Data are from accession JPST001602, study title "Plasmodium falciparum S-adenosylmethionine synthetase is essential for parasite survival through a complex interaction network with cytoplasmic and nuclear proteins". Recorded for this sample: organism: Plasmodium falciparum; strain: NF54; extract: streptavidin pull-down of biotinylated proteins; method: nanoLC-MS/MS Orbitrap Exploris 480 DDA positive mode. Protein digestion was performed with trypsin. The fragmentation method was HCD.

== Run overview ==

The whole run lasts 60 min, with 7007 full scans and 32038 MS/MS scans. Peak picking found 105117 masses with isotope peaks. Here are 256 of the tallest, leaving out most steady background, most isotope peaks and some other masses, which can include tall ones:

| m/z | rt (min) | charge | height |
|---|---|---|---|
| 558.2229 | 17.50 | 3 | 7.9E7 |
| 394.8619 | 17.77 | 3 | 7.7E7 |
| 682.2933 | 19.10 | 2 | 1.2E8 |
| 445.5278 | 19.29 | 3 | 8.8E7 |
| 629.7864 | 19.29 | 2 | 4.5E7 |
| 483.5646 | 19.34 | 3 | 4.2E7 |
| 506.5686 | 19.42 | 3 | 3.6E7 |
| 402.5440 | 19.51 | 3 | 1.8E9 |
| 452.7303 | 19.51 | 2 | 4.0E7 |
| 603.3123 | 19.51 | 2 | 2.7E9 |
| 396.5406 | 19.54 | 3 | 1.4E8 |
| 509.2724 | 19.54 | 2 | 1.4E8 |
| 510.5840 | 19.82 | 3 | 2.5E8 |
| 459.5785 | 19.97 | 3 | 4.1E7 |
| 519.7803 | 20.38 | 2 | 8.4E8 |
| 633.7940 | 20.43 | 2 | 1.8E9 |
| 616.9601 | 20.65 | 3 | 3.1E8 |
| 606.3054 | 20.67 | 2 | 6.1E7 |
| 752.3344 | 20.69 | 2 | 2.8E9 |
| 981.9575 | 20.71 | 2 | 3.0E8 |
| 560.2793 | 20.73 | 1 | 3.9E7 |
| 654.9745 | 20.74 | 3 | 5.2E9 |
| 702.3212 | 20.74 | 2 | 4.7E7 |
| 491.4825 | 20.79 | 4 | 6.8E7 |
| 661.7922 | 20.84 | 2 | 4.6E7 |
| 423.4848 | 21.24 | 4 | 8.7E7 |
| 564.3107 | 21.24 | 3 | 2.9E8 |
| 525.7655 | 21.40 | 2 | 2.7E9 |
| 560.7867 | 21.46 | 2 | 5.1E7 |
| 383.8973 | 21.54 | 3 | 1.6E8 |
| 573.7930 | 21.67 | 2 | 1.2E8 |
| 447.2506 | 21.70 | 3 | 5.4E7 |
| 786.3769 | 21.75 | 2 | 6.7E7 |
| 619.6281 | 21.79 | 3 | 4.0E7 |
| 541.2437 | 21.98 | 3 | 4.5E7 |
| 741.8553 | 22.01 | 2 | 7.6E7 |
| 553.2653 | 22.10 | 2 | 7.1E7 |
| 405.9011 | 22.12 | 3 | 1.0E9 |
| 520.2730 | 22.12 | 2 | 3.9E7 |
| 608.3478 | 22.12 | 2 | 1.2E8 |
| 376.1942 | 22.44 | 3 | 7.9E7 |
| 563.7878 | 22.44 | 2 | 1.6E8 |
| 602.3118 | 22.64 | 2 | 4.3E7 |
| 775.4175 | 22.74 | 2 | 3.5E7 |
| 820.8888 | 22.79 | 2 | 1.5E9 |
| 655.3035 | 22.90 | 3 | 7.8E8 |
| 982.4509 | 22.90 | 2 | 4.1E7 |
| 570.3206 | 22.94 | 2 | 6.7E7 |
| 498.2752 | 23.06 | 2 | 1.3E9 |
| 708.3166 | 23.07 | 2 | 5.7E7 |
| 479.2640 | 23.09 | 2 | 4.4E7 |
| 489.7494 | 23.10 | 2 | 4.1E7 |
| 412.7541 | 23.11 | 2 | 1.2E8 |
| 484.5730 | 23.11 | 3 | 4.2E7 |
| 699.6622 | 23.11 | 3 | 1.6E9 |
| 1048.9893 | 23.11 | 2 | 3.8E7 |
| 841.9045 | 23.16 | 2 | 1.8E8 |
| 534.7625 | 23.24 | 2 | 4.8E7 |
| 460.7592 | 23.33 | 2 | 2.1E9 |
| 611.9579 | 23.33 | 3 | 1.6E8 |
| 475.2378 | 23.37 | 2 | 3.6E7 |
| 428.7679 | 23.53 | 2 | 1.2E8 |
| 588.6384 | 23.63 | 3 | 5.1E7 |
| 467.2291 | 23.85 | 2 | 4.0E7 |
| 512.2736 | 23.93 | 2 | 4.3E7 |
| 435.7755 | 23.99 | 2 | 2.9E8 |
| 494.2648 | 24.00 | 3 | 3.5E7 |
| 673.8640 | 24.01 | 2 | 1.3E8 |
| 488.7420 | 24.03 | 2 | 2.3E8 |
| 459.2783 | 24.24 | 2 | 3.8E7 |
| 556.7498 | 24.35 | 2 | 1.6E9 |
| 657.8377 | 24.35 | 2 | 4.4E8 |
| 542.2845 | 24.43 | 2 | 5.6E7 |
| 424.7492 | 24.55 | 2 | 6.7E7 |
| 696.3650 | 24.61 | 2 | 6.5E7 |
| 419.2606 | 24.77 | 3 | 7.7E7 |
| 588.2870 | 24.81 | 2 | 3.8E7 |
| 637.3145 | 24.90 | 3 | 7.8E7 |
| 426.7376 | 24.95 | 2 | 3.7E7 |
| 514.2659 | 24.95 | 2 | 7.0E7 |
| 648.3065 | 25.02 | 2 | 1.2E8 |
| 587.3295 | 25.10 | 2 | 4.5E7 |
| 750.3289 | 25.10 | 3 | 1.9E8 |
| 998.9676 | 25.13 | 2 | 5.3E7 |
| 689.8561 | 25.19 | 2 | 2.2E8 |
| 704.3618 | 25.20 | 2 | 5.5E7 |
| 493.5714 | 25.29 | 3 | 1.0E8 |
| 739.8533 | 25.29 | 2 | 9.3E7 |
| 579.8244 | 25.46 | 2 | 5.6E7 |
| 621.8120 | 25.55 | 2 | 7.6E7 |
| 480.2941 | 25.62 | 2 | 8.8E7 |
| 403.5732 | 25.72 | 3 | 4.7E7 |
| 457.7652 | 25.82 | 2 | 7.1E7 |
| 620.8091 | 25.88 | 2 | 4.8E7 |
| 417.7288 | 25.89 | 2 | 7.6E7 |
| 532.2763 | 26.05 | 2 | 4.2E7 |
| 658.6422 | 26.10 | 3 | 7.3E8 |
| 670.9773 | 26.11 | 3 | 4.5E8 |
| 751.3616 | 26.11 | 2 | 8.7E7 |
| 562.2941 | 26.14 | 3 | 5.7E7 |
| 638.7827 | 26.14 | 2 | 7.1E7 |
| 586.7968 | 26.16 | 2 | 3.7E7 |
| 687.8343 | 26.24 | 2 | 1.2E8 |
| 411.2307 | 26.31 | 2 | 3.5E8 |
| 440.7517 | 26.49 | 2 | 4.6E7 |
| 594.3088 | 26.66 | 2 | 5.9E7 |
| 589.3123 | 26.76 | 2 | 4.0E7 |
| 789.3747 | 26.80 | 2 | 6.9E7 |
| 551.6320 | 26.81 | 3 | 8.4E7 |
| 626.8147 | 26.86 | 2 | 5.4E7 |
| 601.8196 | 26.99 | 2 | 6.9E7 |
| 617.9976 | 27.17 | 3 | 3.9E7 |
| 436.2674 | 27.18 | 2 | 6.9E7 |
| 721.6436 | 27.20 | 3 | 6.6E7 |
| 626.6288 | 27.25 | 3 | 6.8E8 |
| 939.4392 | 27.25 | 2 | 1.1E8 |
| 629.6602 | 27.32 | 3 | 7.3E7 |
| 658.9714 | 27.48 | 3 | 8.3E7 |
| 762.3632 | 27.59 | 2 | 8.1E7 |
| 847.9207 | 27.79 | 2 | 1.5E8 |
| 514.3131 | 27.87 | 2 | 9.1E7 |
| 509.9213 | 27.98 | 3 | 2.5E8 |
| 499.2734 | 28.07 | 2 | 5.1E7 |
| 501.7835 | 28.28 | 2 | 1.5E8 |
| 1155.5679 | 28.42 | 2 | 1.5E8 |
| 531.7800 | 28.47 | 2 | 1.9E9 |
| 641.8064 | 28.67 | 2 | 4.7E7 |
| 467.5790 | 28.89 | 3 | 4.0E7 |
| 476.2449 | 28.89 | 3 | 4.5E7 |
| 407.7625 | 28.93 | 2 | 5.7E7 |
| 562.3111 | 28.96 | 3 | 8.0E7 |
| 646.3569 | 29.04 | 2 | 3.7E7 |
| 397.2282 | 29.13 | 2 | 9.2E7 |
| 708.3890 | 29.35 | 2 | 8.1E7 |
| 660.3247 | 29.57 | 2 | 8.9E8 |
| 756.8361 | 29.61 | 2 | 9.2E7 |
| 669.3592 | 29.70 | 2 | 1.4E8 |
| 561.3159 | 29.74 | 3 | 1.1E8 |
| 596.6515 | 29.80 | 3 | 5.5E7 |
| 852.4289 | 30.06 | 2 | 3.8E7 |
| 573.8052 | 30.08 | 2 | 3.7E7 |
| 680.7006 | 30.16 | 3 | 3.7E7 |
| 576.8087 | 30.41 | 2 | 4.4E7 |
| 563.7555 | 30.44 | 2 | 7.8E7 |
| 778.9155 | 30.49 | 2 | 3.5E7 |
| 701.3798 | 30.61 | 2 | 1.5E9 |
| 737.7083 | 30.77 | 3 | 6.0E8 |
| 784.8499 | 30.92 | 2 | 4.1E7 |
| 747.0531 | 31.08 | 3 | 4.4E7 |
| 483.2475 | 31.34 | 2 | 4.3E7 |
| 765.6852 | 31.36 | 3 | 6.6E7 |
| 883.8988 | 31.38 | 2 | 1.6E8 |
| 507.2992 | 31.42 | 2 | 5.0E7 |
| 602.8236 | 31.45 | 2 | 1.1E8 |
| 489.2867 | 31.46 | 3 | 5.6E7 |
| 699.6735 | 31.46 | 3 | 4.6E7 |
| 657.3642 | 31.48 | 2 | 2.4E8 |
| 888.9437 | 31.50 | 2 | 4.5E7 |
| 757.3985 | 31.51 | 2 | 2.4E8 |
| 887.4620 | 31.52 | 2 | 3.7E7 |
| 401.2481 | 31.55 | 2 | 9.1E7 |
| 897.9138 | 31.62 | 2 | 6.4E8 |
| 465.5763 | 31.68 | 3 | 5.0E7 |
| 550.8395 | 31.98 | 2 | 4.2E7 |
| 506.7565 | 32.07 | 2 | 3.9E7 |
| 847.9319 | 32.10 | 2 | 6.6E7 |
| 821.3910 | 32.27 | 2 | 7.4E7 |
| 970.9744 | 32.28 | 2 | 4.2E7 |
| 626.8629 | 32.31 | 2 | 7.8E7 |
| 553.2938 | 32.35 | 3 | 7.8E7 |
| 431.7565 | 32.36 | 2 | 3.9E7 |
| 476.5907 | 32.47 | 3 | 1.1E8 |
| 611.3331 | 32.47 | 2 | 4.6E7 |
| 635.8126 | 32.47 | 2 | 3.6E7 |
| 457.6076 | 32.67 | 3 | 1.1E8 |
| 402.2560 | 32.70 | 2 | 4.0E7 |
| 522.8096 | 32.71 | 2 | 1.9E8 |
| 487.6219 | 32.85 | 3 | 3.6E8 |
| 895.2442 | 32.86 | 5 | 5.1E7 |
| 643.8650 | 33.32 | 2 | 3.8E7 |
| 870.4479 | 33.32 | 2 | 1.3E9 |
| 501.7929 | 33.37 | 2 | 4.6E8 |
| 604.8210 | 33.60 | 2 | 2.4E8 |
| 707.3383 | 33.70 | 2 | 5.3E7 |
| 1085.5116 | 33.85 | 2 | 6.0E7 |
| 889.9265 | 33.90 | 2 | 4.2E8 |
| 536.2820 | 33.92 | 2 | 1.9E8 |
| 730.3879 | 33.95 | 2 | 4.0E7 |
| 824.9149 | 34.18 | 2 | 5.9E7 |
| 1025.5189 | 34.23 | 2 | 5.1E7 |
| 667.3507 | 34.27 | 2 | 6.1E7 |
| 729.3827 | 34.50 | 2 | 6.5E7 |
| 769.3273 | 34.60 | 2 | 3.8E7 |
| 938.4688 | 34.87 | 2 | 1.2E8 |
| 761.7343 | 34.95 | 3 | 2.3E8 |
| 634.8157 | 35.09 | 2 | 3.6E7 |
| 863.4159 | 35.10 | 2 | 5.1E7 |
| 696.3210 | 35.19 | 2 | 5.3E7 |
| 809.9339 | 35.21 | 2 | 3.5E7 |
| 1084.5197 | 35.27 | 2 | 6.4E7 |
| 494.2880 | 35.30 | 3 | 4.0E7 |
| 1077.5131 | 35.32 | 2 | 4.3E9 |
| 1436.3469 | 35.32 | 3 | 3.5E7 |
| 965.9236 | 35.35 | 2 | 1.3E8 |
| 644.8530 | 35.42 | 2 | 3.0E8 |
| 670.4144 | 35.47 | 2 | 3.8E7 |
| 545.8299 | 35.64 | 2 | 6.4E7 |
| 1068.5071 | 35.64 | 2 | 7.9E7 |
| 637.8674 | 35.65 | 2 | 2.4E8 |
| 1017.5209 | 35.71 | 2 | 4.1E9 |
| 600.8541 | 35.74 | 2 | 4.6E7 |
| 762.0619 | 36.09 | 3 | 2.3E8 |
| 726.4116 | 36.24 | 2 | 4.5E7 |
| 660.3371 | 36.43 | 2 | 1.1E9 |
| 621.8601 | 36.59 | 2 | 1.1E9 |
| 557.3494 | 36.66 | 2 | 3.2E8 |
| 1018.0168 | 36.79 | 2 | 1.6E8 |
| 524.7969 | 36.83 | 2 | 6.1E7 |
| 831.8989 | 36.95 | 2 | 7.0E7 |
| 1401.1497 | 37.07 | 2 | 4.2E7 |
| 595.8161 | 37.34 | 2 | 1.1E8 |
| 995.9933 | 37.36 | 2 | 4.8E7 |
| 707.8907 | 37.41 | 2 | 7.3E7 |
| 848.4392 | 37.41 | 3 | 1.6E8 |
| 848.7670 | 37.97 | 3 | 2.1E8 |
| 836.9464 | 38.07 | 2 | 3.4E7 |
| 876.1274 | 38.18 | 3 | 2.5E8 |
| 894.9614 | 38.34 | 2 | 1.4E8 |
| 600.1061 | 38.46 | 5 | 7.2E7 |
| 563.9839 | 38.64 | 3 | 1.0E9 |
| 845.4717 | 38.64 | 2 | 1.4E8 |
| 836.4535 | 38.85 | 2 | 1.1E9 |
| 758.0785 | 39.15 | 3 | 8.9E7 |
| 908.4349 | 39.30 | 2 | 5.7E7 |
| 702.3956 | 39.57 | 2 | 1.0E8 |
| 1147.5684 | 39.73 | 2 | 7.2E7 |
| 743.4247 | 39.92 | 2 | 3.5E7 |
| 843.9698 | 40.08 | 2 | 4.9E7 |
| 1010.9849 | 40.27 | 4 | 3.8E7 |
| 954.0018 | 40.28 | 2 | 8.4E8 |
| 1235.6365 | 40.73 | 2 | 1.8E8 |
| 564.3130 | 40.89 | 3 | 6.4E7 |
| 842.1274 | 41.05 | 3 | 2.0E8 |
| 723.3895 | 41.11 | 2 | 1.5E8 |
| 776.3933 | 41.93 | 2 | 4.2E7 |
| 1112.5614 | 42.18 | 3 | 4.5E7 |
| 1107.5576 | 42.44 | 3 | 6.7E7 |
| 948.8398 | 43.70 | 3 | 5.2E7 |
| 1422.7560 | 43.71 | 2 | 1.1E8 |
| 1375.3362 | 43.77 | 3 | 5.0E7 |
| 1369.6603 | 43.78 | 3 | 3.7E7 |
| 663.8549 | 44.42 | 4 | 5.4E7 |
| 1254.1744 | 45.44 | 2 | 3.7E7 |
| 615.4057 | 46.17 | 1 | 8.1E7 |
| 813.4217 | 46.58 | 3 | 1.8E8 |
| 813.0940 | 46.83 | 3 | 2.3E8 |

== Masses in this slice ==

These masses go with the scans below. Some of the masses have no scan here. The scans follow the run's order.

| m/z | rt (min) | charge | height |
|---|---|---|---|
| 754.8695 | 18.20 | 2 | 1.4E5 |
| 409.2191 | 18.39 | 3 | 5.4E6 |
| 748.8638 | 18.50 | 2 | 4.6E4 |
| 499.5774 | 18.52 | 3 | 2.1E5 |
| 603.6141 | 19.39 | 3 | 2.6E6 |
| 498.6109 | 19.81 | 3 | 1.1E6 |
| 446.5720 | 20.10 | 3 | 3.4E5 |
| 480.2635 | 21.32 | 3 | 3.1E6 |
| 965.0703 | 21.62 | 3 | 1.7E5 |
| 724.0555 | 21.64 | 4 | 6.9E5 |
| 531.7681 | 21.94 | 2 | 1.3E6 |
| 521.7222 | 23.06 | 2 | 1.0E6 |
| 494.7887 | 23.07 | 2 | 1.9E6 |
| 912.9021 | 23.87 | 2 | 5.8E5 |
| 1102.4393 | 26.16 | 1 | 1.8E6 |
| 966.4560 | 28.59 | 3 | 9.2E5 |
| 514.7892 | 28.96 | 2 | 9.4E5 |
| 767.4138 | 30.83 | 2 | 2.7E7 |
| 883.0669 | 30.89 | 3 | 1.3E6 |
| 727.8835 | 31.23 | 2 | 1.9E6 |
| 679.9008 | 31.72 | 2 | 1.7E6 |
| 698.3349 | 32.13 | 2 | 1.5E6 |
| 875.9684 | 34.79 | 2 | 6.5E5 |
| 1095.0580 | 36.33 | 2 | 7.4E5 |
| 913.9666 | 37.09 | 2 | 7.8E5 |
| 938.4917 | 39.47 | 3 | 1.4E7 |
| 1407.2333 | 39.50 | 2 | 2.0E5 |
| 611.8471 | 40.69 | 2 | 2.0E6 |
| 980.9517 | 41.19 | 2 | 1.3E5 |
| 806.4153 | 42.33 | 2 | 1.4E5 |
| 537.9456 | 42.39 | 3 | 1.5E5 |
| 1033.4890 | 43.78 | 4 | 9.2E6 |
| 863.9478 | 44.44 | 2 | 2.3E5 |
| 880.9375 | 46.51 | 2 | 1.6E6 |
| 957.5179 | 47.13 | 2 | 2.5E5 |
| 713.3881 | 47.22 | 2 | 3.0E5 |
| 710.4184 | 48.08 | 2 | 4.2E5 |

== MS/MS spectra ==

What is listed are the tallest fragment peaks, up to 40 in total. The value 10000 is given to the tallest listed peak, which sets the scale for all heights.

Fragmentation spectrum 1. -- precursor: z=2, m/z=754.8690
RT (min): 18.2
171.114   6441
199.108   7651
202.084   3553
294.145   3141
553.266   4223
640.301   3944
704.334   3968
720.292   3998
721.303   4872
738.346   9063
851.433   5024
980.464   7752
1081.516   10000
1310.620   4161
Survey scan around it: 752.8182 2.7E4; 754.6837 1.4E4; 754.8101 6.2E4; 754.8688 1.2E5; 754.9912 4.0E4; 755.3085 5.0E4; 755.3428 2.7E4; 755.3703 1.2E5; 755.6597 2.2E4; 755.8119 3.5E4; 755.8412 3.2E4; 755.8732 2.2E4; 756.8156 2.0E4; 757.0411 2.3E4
Candidates:
- TPTQTEIGQENYK 99%
Peak identities:
mz,ion
553.266,y4+
738.346,y6+
851.433,y7+
980.464,y8+
1081.516,y9+
1310.620,y11+
704.334,y12++
199.108,b2+
721.303,y6-NH3+
640.301,b6-H2O+
171.114,a2+

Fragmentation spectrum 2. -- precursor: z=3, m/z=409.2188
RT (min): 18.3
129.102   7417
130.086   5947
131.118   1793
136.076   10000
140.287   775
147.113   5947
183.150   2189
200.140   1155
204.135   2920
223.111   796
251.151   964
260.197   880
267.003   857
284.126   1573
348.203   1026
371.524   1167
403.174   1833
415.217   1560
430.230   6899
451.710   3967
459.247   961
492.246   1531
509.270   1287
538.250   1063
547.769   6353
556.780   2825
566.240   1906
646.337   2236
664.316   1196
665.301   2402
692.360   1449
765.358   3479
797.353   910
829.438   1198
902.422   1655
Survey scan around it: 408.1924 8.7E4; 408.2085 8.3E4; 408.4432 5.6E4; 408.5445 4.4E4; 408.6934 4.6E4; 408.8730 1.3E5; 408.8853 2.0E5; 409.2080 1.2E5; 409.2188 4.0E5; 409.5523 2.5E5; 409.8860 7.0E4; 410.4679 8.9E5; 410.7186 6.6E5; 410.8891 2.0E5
Candidates:
- LPLHSSC[Carbamidomethyl]NIGK 90%
Peak identities:
mz,ion
147.113,y1+
204.135,y2+
765.358,y7+
902.422,y8+
451.710,y8++
556.780,y10++
371.524,y10+++
129.102,y1-H2O+
130.086,y1-NH3+
547.769,y10-H2O++
183.150,a2+
348.203,internal PLH

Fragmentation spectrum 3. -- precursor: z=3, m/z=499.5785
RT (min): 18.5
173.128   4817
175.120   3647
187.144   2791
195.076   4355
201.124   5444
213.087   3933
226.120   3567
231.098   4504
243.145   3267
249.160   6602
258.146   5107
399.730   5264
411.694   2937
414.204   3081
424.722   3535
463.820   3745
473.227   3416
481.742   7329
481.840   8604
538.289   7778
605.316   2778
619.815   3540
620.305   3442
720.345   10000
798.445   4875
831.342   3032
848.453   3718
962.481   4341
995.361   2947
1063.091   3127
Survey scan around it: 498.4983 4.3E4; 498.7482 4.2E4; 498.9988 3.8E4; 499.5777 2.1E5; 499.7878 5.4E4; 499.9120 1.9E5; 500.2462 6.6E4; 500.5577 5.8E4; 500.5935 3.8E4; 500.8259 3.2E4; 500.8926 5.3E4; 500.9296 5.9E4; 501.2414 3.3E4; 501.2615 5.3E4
Candidates:
- EEYINKDDTLEK 99%
Peak identities:
mz,ion
605.316,y5+
720.345,y6+
848.453,y7+
424.722,y7++
962.481,y8+
481.742,y8++
538.289,y9++
619.815,y10++
258.146,y2-H2O+
473.227,y8-NH3++
231.098,a2+
243.145,internal NK

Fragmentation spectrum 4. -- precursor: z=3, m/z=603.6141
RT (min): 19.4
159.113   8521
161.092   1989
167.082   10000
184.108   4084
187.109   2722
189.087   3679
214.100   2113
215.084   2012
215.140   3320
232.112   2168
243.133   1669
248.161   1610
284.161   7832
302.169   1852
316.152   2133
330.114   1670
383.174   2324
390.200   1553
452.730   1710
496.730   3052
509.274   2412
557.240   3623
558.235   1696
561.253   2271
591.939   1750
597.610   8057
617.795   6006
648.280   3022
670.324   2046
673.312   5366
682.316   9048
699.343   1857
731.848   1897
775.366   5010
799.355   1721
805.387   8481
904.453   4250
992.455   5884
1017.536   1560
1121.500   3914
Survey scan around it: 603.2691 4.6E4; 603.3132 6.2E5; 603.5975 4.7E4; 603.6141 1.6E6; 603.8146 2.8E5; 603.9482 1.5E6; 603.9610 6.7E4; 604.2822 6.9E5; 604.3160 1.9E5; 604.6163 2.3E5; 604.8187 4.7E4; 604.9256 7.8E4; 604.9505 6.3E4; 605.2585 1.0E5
Candidates:
- QMSVELESEKEENEK 99%
Peak identities:
mz,ion
390.200,y3+
648.280,y5+
992.455,y8+
496.730,y8++
1121.500,y9+
561.253,y9++
617.795,y10++
682.316,y11++
731.848,y12++
775.366,y13++
673.312,y11-H2O++
330.114,b3-NH3+
557.240,b5-H2O+
670.324,b6-H2O+
232.112,a2+
597.610,prec-H2O+++
159.113,internal SV-CO
187.109,internal SV
215.140,internal EL-CO
243.133,internal EL
316.152,internal SVE
Further peaks fit a co-eluting peptide: STLVGHDTFTK [z=2] - b2+ 189.087, y2+ 248.161, b3+ 302.169, y7+ 805.387, y8+ 904.453, y9+ 1017.536

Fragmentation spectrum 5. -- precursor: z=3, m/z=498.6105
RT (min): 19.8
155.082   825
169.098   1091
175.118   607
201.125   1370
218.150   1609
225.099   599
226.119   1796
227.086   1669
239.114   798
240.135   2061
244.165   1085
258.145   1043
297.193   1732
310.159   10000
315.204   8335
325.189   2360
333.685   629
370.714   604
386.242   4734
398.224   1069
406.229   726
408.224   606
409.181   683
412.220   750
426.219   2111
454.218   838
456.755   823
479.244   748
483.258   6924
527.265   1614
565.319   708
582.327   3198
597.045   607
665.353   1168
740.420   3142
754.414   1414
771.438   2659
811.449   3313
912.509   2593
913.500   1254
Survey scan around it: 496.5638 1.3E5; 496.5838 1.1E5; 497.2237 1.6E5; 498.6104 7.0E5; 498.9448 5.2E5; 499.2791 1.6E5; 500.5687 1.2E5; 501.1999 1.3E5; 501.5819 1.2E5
Candidates:
- KEPGAVTAK[Biotin]APAK 90%
Peak identities:
mz,ion
218.150,y2+
315.204,y3+
386.242,y4+
740.420,y5+
370.714,y5++
811.449,y6+
406.229,y6++
912.509,y7+
456.755,y7++
258.145,b2+
412.220,b4+
483.258,b5+
582.327,b6+
754.414,b8+
201.125,y2-NH3+
297.193,y3-H2O+
240.135,b2-H2O+
169.098,b3-H2O++
665.353,b7-H2O+
155.082,internal PG
226.119,internal PGA
325.189,internal PGAV
398.224,internal AK[Biotin]-CO
426.219,internal AK[Biotin]
527.265,internal TAK[Biotin]

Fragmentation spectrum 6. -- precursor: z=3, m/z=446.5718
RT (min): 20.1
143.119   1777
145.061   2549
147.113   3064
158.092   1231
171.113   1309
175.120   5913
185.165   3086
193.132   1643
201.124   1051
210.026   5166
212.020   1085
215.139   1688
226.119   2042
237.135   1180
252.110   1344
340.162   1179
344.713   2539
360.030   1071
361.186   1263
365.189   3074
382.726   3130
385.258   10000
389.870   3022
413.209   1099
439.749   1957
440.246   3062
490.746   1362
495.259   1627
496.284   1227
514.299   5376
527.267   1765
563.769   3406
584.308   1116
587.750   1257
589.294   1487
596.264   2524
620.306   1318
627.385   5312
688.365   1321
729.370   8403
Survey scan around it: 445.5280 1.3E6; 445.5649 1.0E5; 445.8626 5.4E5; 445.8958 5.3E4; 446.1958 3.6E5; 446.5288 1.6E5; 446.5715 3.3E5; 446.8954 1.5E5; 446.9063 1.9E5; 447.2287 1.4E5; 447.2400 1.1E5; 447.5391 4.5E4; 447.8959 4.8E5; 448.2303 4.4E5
Candidates:
- LGPQNVPHNSFK 90%
Peak identities:
mz,ion
147.113,y1+
495.259,y4+
729.370,y6+
365.189,y6++
584.308,y10++
389.870,y10+++
171.113,b2+
527.267,y9-NH3++
143.119,a2+
340.162,internal PQN

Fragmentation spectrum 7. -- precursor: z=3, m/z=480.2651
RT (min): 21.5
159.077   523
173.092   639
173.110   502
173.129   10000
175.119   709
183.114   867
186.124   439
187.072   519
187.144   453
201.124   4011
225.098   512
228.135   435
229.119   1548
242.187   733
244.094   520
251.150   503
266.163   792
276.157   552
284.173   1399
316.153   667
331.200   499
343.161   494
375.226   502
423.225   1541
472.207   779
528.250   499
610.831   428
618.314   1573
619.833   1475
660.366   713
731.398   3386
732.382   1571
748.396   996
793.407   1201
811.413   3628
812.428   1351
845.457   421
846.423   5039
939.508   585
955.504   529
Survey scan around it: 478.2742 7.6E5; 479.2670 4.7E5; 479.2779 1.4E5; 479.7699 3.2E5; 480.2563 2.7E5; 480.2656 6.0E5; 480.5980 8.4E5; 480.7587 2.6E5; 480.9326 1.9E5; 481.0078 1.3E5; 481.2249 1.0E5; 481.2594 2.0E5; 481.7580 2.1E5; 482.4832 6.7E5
Candidates:
- TVGEIKPALMDHK 90%
Peak identities:
mz,ion
284.173,y2+
811.413,y7+
939.508,y8+
619.833,y11++
201.124,b2+
266.163,y2-H2O+
793.407,y7-H2O+
610.831,y11-H2O++
660.366,y12-H2O++
183.114,b2-H2O+
173.129,a2+
159.077,internal GE-CO
187.072,internal GE
242.187,internal IK
528.250,internal PALMD
Further peaks fit a co-eluting peptide: IDINEVEK [z=2] - b2+ 229.119, y2+ 276.157, y3+ 375.226, y5+ 618.314, y6+ 731.398, y7+ 846.423

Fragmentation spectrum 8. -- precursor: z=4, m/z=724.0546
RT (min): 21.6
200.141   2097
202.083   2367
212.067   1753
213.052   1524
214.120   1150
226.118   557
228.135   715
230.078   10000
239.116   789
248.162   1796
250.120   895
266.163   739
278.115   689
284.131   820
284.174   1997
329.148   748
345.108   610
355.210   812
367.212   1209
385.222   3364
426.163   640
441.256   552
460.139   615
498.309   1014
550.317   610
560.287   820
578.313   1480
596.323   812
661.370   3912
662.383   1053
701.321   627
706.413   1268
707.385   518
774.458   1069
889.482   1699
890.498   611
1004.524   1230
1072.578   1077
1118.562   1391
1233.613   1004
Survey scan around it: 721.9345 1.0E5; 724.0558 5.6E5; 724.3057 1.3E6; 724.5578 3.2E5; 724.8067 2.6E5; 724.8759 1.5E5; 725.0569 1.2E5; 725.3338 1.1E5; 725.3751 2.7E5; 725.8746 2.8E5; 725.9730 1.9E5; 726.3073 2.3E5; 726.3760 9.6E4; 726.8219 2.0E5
Candidates:
- DNVNIDKDDDGDDDNDNDDIYIHTK 90%
Peak identities:
mz,ion
248.162,y2+
385.222,y3+
498.309,y4+
661.370,y5+
774.458,y6+
889.482,y7+
1004.524,y8+
1118.562,y9+
230.078,b2+
329.148,b3+
367.212,y3-H2O+
212.067,b2-H2O+
213.052,b2-NH3+
426.163,b4-NH3+
202.083,a2+
200.141,internal NI-CO
214.120,internal NV
228.135,internal NI
239.116,internal HT
345.108,internal DDN

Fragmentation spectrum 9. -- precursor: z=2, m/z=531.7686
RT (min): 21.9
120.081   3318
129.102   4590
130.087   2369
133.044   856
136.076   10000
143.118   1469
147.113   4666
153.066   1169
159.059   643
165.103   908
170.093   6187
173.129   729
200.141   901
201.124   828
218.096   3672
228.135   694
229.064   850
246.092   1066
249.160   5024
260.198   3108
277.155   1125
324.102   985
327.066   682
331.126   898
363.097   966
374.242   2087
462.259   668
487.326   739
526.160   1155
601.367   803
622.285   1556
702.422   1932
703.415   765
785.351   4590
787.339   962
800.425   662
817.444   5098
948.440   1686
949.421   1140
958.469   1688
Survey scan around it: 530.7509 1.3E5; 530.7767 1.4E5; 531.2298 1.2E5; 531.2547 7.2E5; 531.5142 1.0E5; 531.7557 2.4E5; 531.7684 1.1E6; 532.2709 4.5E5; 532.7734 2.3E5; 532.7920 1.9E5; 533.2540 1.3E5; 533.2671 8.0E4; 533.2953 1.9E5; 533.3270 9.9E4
Candidates:
- NMDTNINIK 99%
Peak identities:
mz,ion
147.113,y1+
260.198,y2+
374.242,y3+
487.326,y4+
601.367,y5+
702.422,y6+
817.444,y7+
246.092,b2+
129.102,y1-H2O+
130.087,y1-NH3+
800.425,y7-NH3+
229.064,b2-NH3+
218.096,a2+
331.126,internal DTN

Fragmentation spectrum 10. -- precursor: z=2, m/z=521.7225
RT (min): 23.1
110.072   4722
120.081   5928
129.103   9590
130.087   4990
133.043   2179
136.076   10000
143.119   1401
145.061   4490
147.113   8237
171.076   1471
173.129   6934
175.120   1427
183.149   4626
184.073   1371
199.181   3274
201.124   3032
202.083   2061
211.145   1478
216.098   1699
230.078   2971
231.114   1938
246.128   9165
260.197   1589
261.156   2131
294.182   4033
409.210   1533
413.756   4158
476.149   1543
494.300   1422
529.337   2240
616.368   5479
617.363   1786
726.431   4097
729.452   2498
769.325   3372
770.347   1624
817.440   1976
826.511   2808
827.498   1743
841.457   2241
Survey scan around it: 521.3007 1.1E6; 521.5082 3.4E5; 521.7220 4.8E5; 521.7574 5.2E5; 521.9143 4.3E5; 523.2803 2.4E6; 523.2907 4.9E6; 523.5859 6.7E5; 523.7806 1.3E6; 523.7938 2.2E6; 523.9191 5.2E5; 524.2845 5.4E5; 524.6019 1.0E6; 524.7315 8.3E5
Candidates:
- C[Carbamidomethyl]INDMDFK 99%
Peak identities:
mz,ion
147.113,y1+
294.182,y2+
409.210,y3+
769.325,y6+
129.103,y1-H2O+
130.087,y1-NH3+
133.043,a1+
246.128,a2+
120.081,immonium F
Further peaks fit a co-eluting peptide: SGAPISPVSVK [z=2] - b2+ 145.061, b3+ 216.098, y5+ 529.337, y6+ 616.368, y7+ 729.452

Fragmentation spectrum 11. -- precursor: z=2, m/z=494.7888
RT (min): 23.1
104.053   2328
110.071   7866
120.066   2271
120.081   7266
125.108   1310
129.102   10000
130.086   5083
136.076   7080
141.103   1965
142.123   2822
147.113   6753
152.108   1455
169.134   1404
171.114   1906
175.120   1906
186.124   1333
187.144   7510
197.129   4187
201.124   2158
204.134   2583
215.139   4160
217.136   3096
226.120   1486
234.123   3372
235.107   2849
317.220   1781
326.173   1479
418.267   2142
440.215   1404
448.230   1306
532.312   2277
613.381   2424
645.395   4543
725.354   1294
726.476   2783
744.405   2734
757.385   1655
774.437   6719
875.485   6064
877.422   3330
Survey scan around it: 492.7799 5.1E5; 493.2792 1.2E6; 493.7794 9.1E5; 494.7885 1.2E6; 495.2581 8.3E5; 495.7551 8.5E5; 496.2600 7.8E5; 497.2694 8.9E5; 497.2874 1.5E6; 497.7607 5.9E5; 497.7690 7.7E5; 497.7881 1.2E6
Candidates:
- LTELNTLGK 99%
Peak identities:
mz,ion
147.113,y1+
204.134,y2+
317.220,y3+
418.267,y4+
532.312,y5+
645.395,y6+
774.437,y7+
875.485,y8+
215.139,b2+
129.102,y1-H2O+
130.086,y1-NH3+
186.124,y2-H2O+
201.124,y4-NH3++
197.129,b2-H2O+
326.173,b3-H2O+
187.144,a2+
171.114,internal LG

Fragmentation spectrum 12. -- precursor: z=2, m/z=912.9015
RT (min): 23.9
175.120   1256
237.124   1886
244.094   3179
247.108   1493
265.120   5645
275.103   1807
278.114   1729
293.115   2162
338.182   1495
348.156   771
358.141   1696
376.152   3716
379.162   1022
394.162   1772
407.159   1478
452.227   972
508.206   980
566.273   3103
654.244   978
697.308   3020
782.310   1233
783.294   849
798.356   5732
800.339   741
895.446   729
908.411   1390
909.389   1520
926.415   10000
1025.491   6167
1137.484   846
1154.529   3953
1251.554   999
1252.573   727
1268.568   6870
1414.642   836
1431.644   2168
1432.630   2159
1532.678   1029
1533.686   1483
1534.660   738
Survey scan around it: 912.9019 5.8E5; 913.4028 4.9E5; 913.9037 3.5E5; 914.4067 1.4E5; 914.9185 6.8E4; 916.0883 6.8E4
Candidates:
- EYTYNEVQTMNNYR 99%
Peak identities:
mz,ion
175.120,y1+
338.182,y2+
452.227,y3+
566.273,y4+
697.308,y5+
798.356,y6+
926.415,y7+
1025.491,y8+
1154.529,y9+
1268.568,y10+
1431.644,y11+
1532.678,y12+
293.115,b2+
394.162,b3+
908.411,y7-H2O+
909.389,y7-NH3+
1137.484,y9-NH3+
1251.554,y10-NH3+
275.103,b2-H2O+
376.152,b3-H2O+
654.244,b5-NH3+
782.310,b6-H2O+
783.294,b6-NH3+
265.120,a2+
244.094,internal NE
278.114,internal YN
379.162,internal TYN
407.159,internal YNE
508.206,internal TYNE
1533.686,y12+ M+1

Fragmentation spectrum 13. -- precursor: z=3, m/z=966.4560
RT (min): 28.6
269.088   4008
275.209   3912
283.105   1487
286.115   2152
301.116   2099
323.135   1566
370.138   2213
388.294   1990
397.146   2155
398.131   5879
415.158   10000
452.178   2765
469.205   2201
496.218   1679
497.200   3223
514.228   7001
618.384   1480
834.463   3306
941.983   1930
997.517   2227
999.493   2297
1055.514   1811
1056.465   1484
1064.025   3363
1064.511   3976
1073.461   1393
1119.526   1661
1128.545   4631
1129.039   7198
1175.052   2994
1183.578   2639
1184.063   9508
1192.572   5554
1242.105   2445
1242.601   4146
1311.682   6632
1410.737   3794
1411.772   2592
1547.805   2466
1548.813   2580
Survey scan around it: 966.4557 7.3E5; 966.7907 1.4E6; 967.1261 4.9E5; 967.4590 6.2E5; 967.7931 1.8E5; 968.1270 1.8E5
Candidates:
- [Acetyl]-SGNNVQEEDSTFHVSNLYSETEIKK 99%
Peak identities:
mz,ion
275.209,y2+
388.294,y3+
618.384,y5+
834.463,y7+
997.517,y8+
1311.682,y11+
1547.805,y13+
941.983,y16++
999.493,y17++
1064.025,y18++
1128.545,y19++
1192.572,y20++
1242.105,y21++
301.116,b3+
415.158,b4+
514.228,b5+
1055.514,y18-NH3++
1119.526,y19-H2O++
1184.063,y20-NH3++
283.105,b3-H2O+
397.146,b4-H2O+
398.131,b4-NH3+
496.218,b5-H2O+
497.200,b5-NH3+
286.115,internal GNN
1129.039,y19++ M+1
1242.601,y21++ M+1
1548.813,y13+ M+1

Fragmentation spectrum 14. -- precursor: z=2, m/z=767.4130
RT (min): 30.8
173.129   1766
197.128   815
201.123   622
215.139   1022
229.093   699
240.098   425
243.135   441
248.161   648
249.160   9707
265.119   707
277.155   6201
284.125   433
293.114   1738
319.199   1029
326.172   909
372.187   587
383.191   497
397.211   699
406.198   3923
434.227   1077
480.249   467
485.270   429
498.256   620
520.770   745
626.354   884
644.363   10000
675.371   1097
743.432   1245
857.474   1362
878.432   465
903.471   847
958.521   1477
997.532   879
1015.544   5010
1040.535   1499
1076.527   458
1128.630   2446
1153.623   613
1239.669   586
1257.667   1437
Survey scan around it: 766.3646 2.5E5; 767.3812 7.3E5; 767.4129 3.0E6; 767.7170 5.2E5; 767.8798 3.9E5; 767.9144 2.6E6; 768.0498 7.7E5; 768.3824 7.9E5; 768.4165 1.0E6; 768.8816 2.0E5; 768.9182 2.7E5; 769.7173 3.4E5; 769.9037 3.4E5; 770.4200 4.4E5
Candidates:
- LYELGTNVPLDATK 99%
Peak identities:
mz,ion
248.161,y2+
319.199,y3+
434.227,y4+
644.363,y6+
743.432,y7+
857.474,y8+
958.521,y9+
1015.544,y10+
1128.630,y11+
1257.667,y12+
277.155,b2+
406.198,b3+
626.354,y6-H2O+
997.532,y10-H2O+
1239.669,y12-H2O+
249.160,a2+
197.128,internal VP
215.139,internal EL-CO
243.135,internal EL
265.119,internal YE-CO
293.114,internal YE
326.172,internal PLD
372.187,internal GTNV
397.211,internal PLDA
498.256,internal PLDAT

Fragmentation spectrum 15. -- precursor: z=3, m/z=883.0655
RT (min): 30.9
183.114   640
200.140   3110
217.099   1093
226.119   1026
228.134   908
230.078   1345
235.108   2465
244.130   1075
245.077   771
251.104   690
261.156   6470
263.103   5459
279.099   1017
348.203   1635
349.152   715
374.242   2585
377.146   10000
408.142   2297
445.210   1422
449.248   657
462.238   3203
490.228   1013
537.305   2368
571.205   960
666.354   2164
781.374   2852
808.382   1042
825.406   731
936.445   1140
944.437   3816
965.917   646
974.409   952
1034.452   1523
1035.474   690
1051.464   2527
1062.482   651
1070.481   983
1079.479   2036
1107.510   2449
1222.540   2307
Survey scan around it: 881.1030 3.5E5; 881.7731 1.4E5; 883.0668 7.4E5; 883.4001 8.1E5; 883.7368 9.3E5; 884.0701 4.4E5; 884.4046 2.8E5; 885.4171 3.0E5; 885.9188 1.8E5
Candidates:
- FDNIPLHTMNNQDYYDEYINK 99%
Peak identities:
mz,ion
261.156,y2+
374.242,y3+
537.305,y4+
666.354,y5+
781.374,y6+
944.437,y7+
1107.510,y8+
1222.540,y9+
974.409,y15++
1079.479,y17++
263.103,b2+
377.146,b3+
490.228,b4+
244.130,y2-NH3+
965.917,y15-NH3++
1070.481,y17-H2O++
235.108,a2+
349.152,a3+
462.238,a4+
200.140,internal NI-CO
228.134,internal NI
230.078,internal DN
245.077,internal DE
251.104,internal DY-CO
279.099,internal DY
348.203,internal PLH
408.142,internal YDE
449.248,internal PLHT
571.205,internal YYDE

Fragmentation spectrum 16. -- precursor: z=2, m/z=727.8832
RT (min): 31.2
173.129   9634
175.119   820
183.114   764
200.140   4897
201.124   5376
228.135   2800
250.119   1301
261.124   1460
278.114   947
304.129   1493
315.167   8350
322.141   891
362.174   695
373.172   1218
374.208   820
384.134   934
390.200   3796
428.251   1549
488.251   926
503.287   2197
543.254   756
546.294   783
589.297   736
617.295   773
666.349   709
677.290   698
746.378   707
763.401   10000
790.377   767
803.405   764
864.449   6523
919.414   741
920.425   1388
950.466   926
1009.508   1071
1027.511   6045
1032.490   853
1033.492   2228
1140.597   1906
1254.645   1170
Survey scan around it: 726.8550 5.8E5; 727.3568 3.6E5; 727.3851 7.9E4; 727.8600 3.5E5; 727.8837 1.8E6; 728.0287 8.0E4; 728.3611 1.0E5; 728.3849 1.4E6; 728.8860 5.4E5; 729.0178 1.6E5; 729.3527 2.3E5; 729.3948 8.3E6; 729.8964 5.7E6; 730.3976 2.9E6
Candidates:
- SLNLYTPYINEK 99%
Peak identities:
mz,ion
390.200,y3+
503.287,y4+
666.349,y5+
763.401,y6+
864.449,y7+
1027.511,y8+
1140.597,y9+
1254.645,y10+
201.124,b2+
315.167,b3+
428.251,b4+
373.172,y3-NH3+
746.378,y6-NH3+
1009.508,y8-H2O+
183.114,b2-H2O+
173.129,a2+
200.140,internal LN-CO
228.135,internal LN
261.124,internal PY
362.174,internal YTP
374.208,internal PYI
488.251,internal PYIN
617.295,internal PYINE
Further peaks fit a co-eluting peptide: SSFVLELNASDDR [z=2] - y1+ 175.119, b3+ 322.141, y6+ 677.290, y7+ 790.377, y8+ 919.414

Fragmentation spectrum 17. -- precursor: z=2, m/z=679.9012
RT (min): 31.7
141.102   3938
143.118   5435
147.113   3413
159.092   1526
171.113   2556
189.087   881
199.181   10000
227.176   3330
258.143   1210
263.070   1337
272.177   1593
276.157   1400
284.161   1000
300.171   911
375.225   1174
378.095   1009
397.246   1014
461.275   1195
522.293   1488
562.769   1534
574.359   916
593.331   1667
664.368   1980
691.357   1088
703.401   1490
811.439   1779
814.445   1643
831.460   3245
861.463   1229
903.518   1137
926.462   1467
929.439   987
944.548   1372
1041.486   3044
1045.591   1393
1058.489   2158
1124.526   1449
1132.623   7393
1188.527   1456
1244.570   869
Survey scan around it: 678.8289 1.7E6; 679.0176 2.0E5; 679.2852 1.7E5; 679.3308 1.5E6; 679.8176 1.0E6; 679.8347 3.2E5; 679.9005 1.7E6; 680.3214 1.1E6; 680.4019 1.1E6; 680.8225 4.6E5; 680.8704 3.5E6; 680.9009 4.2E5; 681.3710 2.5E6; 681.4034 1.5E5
Candidates:
- LISTIQELNSIK 99%
Peak identities:
mz,ion
147.113,y1+
461.275,y4+
574.359,y5+
703.401,y6+
831.460,y7+
944.548,y8+
1045.591,y9+
1132.623,y10+
227.176,b2+
397.246,b4-H2O+
199.181,a2+
189.087,internal ST

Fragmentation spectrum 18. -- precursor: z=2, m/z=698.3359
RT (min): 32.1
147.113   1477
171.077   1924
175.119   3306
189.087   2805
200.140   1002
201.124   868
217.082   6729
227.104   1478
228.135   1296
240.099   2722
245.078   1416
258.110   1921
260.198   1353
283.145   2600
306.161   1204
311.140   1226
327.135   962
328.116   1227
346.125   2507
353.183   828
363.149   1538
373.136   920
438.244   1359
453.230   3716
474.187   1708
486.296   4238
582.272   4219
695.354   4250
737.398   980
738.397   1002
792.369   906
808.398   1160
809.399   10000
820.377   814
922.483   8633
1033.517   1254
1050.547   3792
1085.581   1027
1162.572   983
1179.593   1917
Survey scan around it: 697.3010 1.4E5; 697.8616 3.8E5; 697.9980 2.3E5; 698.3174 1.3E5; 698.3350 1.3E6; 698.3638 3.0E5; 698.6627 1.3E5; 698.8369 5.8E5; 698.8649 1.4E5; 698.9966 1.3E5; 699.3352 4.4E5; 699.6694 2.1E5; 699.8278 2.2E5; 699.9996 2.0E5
Candidates:
- TDEQLNLEFMR 99%
Peak identities:
mz,ion
175.119,y1+
306.161,y2+
453.230,y3+
582.272,y4+
695.354,y5+
809.399,y6+
922.483,y7+
1050.547,y8+
1179.593,y9+
217.082,b2+
346.125,b3+
474.187,b4+
792.369,y6-NH3+
1033.517,y8-NH3+
328.116,b3-H2O+
189.087,a2+
200.140,internal LN-CO
228.135,internal LN
240.099,internal EQ-H2O
245.078,internal DE
258.110,internal EQ
373.136,internal DEQ

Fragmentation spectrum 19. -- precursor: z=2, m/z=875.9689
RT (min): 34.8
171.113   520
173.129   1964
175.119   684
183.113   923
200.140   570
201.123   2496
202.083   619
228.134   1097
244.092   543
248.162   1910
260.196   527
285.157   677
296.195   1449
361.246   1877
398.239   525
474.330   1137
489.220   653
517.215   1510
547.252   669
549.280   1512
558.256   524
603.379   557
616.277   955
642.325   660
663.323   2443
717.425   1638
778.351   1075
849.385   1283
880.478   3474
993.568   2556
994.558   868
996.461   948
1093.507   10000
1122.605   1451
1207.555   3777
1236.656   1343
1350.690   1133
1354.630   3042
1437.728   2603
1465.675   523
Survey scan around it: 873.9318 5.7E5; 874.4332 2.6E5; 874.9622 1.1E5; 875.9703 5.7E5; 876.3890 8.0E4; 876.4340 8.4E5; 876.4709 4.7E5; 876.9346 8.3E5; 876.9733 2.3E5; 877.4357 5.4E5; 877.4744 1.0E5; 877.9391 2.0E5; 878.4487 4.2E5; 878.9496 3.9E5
Candidates:
- ISLSNNELYNEILTK 99%
Peak identities:
mz,ion
248.162,y2+
361.246,y3+
474.330,y4+
603.379,y5+
717.425,y6+
880.478,y7+
993.568,y8+
1122.605,y9+
1236.656,y10+
1350.690,y11+
1437.728,y12+
201.123,b2+
183.113,b2-H2O+
296.195,b3-H2O+
173.129,a2+
202.083,internal SN
244.092,internal NE
Further peaks fit a co-eluting peptide: LGVQFNPFADNPNYR [z=2] - b2+ 171.113, y1+ 175.119, b4+ 398.239, y4+ 549.280, y5+ 663.323, y6+ 778.351, y7+ 849.385, y8+ 996.461, y9+ 1093.507, y10+ 1207.555, y11+ 1354.630

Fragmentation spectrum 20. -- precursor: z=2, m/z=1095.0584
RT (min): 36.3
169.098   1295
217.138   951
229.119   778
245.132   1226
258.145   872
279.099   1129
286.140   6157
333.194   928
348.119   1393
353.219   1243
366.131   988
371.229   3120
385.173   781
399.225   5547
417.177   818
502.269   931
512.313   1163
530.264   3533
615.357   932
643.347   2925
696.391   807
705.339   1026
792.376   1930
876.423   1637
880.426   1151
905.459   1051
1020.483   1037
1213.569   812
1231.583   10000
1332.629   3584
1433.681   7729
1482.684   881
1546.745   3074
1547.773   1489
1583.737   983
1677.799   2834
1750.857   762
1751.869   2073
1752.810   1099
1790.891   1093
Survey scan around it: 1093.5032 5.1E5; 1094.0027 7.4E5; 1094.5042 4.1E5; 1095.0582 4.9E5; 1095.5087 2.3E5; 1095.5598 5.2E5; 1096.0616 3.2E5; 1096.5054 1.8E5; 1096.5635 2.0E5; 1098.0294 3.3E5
Candidates:
- IDGIIMITTPNDLSTNDVEK 99%
Peak identities:
mz,ion
705.339,y6+
792.376,y7+
905.459,y8+
1020.483,y9+
1231.583,y11+
1332.629,y12+
1433.681,y13+
1546.745,y14+
1677.799,y15+
1790.891,y16+
229.119,b2+
286.140,b3+
399.225,b4+
512.313,b5+
643.347,b6+
1213.569,y11-H2O+
258.145,a3+
371.229,a4+
615.357,a6+
217.138,internal IM-CO
245.132,internal IM

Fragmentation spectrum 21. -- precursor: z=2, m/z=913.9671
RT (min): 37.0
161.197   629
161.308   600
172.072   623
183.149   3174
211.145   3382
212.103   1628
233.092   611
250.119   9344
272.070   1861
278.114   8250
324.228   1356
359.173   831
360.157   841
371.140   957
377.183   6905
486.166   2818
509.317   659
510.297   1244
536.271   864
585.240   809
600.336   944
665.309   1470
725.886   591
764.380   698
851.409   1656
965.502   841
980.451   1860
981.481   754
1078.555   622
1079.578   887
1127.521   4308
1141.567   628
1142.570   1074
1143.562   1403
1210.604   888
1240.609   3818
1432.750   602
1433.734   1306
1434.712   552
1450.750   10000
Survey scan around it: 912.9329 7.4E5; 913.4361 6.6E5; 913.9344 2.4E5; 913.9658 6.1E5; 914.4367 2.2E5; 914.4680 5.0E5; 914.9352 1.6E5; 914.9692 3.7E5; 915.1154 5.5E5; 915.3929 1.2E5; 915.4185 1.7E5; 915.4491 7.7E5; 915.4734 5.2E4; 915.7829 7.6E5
Candidates:
- NYVPIIFESVENSTSK 99%
Peak identities:
mz,ion
536.271,y5+
665.309,y6+
764.380,y7+
851.409,y8+
980.451,y9+
1127.521,y10+
1240.609,y11+
1450.750,y13+
725.886,y13++
278.114,b2+
377.183,b3+
1432.750,y13-H2O+
1433.734,y13-NH3+
359.173,b3-H2O+
360.157,b3-NH3+
250.119,a2+
183.149,internal PI-CO
211.145,internal PI
324.228,internal PII
600.336,internal PIIFE

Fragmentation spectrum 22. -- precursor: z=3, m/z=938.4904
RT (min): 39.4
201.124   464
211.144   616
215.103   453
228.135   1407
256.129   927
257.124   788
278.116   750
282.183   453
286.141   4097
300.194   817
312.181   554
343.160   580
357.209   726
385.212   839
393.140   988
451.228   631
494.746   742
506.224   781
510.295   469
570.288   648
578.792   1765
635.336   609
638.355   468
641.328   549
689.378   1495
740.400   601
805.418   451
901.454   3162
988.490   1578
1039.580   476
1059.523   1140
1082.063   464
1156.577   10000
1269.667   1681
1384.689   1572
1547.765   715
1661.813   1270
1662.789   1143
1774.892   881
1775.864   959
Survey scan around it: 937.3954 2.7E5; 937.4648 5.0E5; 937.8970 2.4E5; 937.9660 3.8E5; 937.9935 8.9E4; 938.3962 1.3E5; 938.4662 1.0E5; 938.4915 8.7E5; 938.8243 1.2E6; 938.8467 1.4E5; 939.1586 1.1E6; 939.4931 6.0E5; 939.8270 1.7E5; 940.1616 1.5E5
Candidates:
- GIDVQQVSLVINYDLPASPDTYIHR 99%
Peak identities:
mz,ion
312.181,y2+
689.378,y5+
901.454,y7+
451.228,y7++
988.490,y8+
494.746,y8++
1059.523,y9+
1156.577,y10+
578.792,y10++
1269.667,y11+
635.336,y11++
1384.689,y12+
1547.765,y13+
1661.813,y14+
1774.892,y15+
286.141,b3+
385.212,b4+
641.328,b6+
740.400,b7+
1039.580,b10+
570.288,y10-NH3++
201.124,internal SL
211.144,internal LP
215.103,internal DV
228.135,internal VQ
256.129,internal PAS
257.124,internal QQ
278.116,internal NY
282.183,internal LPA
300.194,internal VSL
343.160,internal DVQ
393.140,internal NYD
506.224,internal INYD

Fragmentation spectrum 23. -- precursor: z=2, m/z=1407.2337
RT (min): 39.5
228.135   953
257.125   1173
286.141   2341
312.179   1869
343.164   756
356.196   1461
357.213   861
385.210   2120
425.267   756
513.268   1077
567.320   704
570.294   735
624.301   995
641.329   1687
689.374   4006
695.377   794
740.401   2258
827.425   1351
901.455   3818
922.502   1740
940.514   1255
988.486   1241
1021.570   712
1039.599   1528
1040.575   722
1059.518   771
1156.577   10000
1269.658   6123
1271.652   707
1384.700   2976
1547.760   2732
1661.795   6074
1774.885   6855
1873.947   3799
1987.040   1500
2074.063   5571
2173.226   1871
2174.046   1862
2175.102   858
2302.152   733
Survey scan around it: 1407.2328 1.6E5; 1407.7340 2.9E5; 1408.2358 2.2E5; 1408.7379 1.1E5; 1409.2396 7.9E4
Same neutral mass as scan 22, in a different charge state and at about the same time. Recurring here: scan 22's y8+, y9+, y10+, y11+, y12+, y13+, y14+ and y15+.
Candidates:
- GIDVQQVSLVINYDLPASPDTYIHR 99%
Peak identities:
mz,ion
312.179,y2+
425.267,y3+
689.374,y5+
901.455,y7+
988.486,y8+
1059.518,y9+
1156.577,y10+
1269.658,y11+
1384.700,y12+
1547.760,y13+
1661.795,y14+
1774.885,y15+
1873.947,y16+
1987.040,y17+
2074.063,y18+
286.141,b3+
385.210,b4+
513.268,b5+
641.329,b6+
740.401,b7+
827.425,b8+
940.514,b9+
624.301,b6-NH3+
922.502,b9-H2O+
1021.570,b10-H2O+
357.213,a4+
228.135,internal VQ
257.125,internal QQ
343.164,internal DVQ
356.196,internal VQQ

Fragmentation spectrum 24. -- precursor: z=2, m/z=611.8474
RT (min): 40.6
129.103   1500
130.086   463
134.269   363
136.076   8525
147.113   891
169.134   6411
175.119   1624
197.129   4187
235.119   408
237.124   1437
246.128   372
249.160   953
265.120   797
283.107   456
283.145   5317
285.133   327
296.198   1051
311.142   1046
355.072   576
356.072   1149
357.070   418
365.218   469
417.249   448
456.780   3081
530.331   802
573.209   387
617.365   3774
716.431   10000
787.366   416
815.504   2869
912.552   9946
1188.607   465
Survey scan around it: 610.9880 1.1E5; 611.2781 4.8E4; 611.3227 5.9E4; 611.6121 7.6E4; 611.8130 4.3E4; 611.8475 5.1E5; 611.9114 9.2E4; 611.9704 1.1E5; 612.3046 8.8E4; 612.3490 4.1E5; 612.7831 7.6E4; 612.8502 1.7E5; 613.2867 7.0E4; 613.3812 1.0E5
Candidates:
- YFPVVSLLER 99%
Peak identities:
mz,ion
175.119,y1+
417.249,y3+
530.331,y4+
617.365,y5+
716.431,y6+
815.504,y7+
912.552,y8+
456.780,y8++
311.142,b2+
283.145,a2+
169.134,internal PV-CO
197.129,internal PV
296.198,internal PVV
136.076,immonium Y

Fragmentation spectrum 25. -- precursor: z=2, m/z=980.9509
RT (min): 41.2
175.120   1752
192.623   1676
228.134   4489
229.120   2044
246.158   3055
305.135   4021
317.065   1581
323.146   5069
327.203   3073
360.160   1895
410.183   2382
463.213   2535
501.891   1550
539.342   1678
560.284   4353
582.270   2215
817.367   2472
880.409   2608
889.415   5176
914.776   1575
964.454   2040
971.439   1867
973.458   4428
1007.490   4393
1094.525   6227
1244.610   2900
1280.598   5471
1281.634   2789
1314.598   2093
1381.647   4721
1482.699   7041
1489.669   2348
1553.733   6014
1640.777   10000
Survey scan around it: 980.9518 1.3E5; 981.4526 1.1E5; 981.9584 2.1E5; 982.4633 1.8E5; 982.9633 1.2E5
Candidates: no peptide assigned

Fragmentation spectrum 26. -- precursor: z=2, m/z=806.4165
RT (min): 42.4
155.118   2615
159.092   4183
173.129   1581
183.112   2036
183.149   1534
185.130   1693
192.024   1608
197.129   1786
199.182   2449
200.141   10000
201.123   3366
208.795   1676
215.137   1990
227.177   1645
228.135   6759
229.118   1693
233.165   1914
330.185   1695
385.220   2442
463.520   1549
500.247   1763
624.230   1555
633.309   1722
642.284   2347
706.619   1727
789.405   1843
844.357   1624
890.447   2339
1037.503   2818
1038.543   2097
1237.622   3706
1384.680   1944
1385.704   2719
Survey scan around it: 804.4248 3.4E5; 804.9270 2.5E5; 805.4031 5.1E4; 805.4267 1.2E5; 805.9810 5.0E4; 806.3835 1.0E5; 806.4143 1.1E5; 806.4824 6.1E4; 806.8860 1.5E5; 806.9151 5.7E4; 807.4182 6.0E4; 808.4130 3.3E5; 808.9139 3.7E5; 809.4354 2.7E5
Candidates:
- NLFSLFNYIDHTK 99%
Peak identities:
mz,ion
385.220,y3+
500.247,y4+
890.447,y7+
1037.503,y8+
1237.622,y10+
1384.680,y11+
228.135,b2+
200.141,a2+

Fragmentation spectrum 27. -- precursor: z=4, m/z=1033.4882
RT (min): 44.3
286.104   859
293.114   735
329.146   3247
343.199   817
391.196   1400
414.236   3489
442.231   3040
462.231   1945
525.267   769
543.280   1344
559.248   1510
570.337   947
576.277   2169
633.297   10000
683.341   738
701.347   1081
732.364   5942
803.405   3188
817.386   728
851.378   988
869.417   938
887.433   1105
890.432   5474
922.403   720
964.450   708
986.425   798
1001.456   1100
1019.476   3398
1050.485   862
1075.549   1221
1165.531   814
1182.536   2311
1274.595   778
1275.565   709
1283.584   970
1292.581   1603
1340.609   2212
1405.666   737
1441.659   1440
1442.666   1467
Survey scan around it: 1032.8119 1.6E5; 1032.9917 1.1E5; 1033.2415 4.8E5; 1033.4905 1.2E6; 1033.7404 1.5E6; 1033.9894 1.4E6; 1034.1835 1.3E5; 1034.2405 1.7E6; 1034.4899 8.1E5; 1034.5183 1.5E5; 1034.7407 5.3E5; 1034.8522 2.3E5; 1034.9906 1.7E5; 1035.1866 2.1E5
Candidates: not identified

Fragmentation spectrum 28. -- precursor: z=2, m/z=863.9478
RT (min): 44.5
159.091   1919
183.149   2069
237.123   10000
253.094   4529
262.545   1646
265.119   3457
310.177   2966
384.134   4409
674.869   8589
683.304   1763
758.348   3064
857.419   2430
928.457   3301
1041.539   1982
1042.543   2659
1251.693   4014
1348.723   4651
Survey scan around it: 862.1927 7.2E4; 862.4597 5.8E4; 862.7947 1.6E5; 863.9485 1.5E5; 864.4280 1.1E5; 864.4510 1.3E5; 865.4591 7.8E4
Candidates:
- TYNPPLIAVWDFYK 99%
Peak identities:
mz,ion
310.177,y2+
758.348,y5+
857.419,y6+
928.457,y7+
1041.539,y8+
1251.693,y10+
1348.723,y11+
674.869,y11++
265.119,b2+
237.123,a2+
159.091,immonium W

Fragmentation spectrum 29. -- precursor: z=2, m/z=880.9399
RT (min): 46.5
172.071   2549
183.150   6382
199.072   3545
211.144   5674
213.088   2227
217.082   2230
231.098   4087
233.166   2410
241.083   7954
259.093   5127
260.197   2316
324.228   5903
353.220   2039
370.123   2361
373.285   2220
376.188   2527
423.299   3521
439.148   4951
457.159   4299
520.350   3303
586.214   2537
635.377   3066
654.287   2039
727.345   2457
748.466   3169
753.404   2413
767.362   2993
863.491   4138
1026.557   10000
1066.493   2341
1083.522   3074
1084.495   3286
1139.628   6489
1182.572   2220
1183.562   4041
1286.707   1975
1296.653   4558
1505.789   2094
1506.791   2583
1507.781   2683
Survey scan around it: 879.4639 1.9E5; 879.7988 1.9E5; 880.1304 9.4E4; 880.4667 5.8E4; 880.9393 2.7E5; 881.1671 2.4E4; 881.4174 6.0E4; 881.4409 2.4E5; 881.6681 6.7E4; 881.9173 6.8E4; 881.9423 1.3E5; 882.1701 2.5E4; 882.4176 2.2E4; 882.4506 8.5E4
Candidates:
- EEESFLYDIDFLIK 99%
Peak identities:
mz,ion
260.197,y2+
373.285,y3+
520.350,y4+
635.377,y5+
748.466,y6+
863.491,y7+
1026.557,y8+
1139.628,y9+
1286.707,y10+
259.093,b2+
241.083,b2-H2O+
370.123,b3-H2O+
457.159,b4-H2O+
231.098,a2+
199.072,internal ES-H2O
217.082,internal ES
376.188,internal IDF

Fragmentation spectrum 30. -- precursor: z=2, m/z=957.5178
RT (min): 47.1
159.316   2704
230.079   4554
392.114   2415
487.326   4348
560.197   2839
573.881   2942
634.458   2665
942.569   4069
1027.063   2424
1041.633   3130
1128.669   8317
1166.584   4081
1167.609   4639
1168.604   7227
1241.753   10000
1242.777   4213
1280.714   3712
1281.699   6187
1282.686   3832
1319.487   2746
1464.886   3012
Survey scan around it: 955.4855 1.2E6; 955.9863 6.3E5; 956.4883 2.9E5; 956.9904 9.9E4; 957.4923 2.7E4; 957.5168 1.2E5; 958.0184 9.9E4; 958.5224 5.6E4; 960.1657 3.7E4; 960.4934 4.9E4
Candidates:
- NDNTDILSVNDLINLIK 90%
Peak identities:
mz,ion
487.326,y4+
942.569,y8+
1041.633,y9+
1128.669,y10+
1241.753,y11+
230.079,b2+
560.197,b5+

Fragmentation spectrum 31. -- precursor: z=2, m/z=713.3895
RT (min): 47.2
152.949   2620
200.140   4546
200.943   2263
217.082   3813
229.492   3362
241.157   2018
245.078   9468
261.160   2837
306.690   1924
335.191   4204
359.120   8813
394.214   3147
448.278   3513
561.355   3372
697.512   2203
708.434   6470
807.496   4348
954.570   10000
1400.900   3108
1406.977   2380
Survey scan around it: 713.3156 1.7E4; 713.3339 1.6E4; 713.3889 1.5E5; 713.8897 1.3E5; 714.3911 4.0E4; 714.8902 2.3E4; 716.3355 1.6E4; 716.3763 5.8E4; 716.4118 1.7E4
Candidates:
- DENIFVFLLSTK 99%
Peak identities:
mz,ion
335.191,y3+
448.278,y4+
561.355,y5+
708.434,y6+
807.496,y7+
954.570,y8+
245.078,b2+
359.120,b3+
217.082,a2+
261.160,internal IF
394.214,internal FVF

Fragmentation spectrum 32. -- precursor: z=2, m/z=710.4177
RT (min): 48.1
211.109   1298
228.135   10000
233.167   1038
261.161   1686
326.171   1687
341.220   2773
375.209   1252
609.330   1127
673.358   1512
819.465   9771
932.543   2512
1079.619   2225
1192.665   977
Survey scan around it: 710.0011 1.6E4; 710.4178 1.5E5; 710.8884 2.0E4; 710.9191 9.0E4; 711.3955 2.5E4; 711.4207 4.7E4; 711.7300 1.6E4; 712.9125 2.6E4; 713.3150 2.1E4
Candidates:
- INIFLPIDSFLK 90%
Peak identities:
mz,ion
609.330,y5+
819.465,y7+
932.543,y8+
1079.619,y9+
228.135,b2+
341.220,b3+
211.109,b2-NH3+
233.167,internal IF-CO
261.161,internal IF
326.171,internal PID
673.358,internal PIDSFL

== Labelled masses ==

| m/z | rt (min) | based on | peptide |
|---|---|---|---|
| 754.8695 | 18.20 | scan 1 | TPTQTEIGQENYK |
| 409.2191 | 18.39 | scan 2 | LPLHSSC[Carbamidomethyl]NIGK |
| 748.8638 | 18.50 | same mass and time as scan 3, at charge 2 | EEYINKDDTLEK |
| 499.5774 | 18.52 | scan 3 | EEYINKDDTLEK |
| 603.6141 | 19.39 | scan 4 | QMSVELESEKEENEK |
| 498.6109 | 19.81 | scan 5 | KEPGAVTAK[Biotin]APAK |
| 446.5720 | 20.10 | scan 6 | LGPQNVPHNSFK |
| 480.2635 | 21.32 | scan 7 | TVGEIKPALMDHK |
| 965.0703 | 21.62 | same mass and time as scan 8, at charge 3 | DNVNIDKDDDGDDDNDNDDIYIHTK |
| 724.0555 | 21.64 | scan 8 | DNVNIDKDDDGDDDNDNDDIYIHTK |
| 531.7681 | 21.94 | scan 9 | NMDTNINIK |
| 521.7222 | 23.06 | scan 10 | C[Carbamidomethyl]INDMDFK |
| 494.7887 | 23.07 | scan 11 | LTELNTLGK |
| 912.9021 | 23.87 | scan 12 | EYTYNEVQTMNNYR |
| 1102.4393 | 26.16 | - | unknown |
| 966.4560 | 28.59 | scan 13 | [Acetyl]-SGNNVQEEDSTFHVSNLYSETEIKK |
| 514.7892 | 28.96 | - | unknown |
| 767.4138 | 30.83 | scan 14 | LYELGTNVPLDATK |
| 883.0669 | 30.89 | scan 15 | FDNIPLHTMNNQDYYDEYINK |
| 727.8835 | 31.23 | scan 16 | SLNLYTPYINEK |
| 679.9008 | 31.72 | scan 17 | LISTIQELNSIK |
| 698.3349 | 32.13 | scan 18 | TDEQLNLEFMR |
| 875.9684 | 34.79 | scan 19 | ISLSNNELYNEILTK |
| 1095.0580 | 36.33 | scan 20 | IDGIIMITTPNDLSTNDVEK |
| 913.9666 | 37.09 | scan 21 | NYVPIIFESVENSTSK |
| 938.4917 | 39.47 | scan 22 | GIDVQQVSLVINYDLPASPDTYIHR |
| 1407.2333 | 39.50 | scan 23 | GIDVQQVSLVINYDLPASPDTYIHR |
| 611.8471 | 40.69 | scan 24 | YFPVVSLLER |
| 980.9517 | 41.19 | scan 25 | unknown |
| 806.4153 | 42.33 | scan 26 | NLFSLFNYIDHTK |
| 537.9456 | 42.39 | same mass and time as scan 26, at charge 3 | NLFSLFNYIDHTK |
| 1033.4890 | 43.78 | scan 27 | unknown |
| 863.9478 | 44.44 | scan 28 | TYNPPLIAVWDFYK |
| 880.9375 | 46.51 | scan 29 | EEESFLYDIDFLIK |
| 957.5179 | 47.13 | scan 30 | NDNTDILSVNDLINLIK |
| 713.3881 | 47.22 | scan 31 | DENIFVFLLSTK |
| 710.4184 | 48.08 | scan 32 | INIFLPIDSFLK |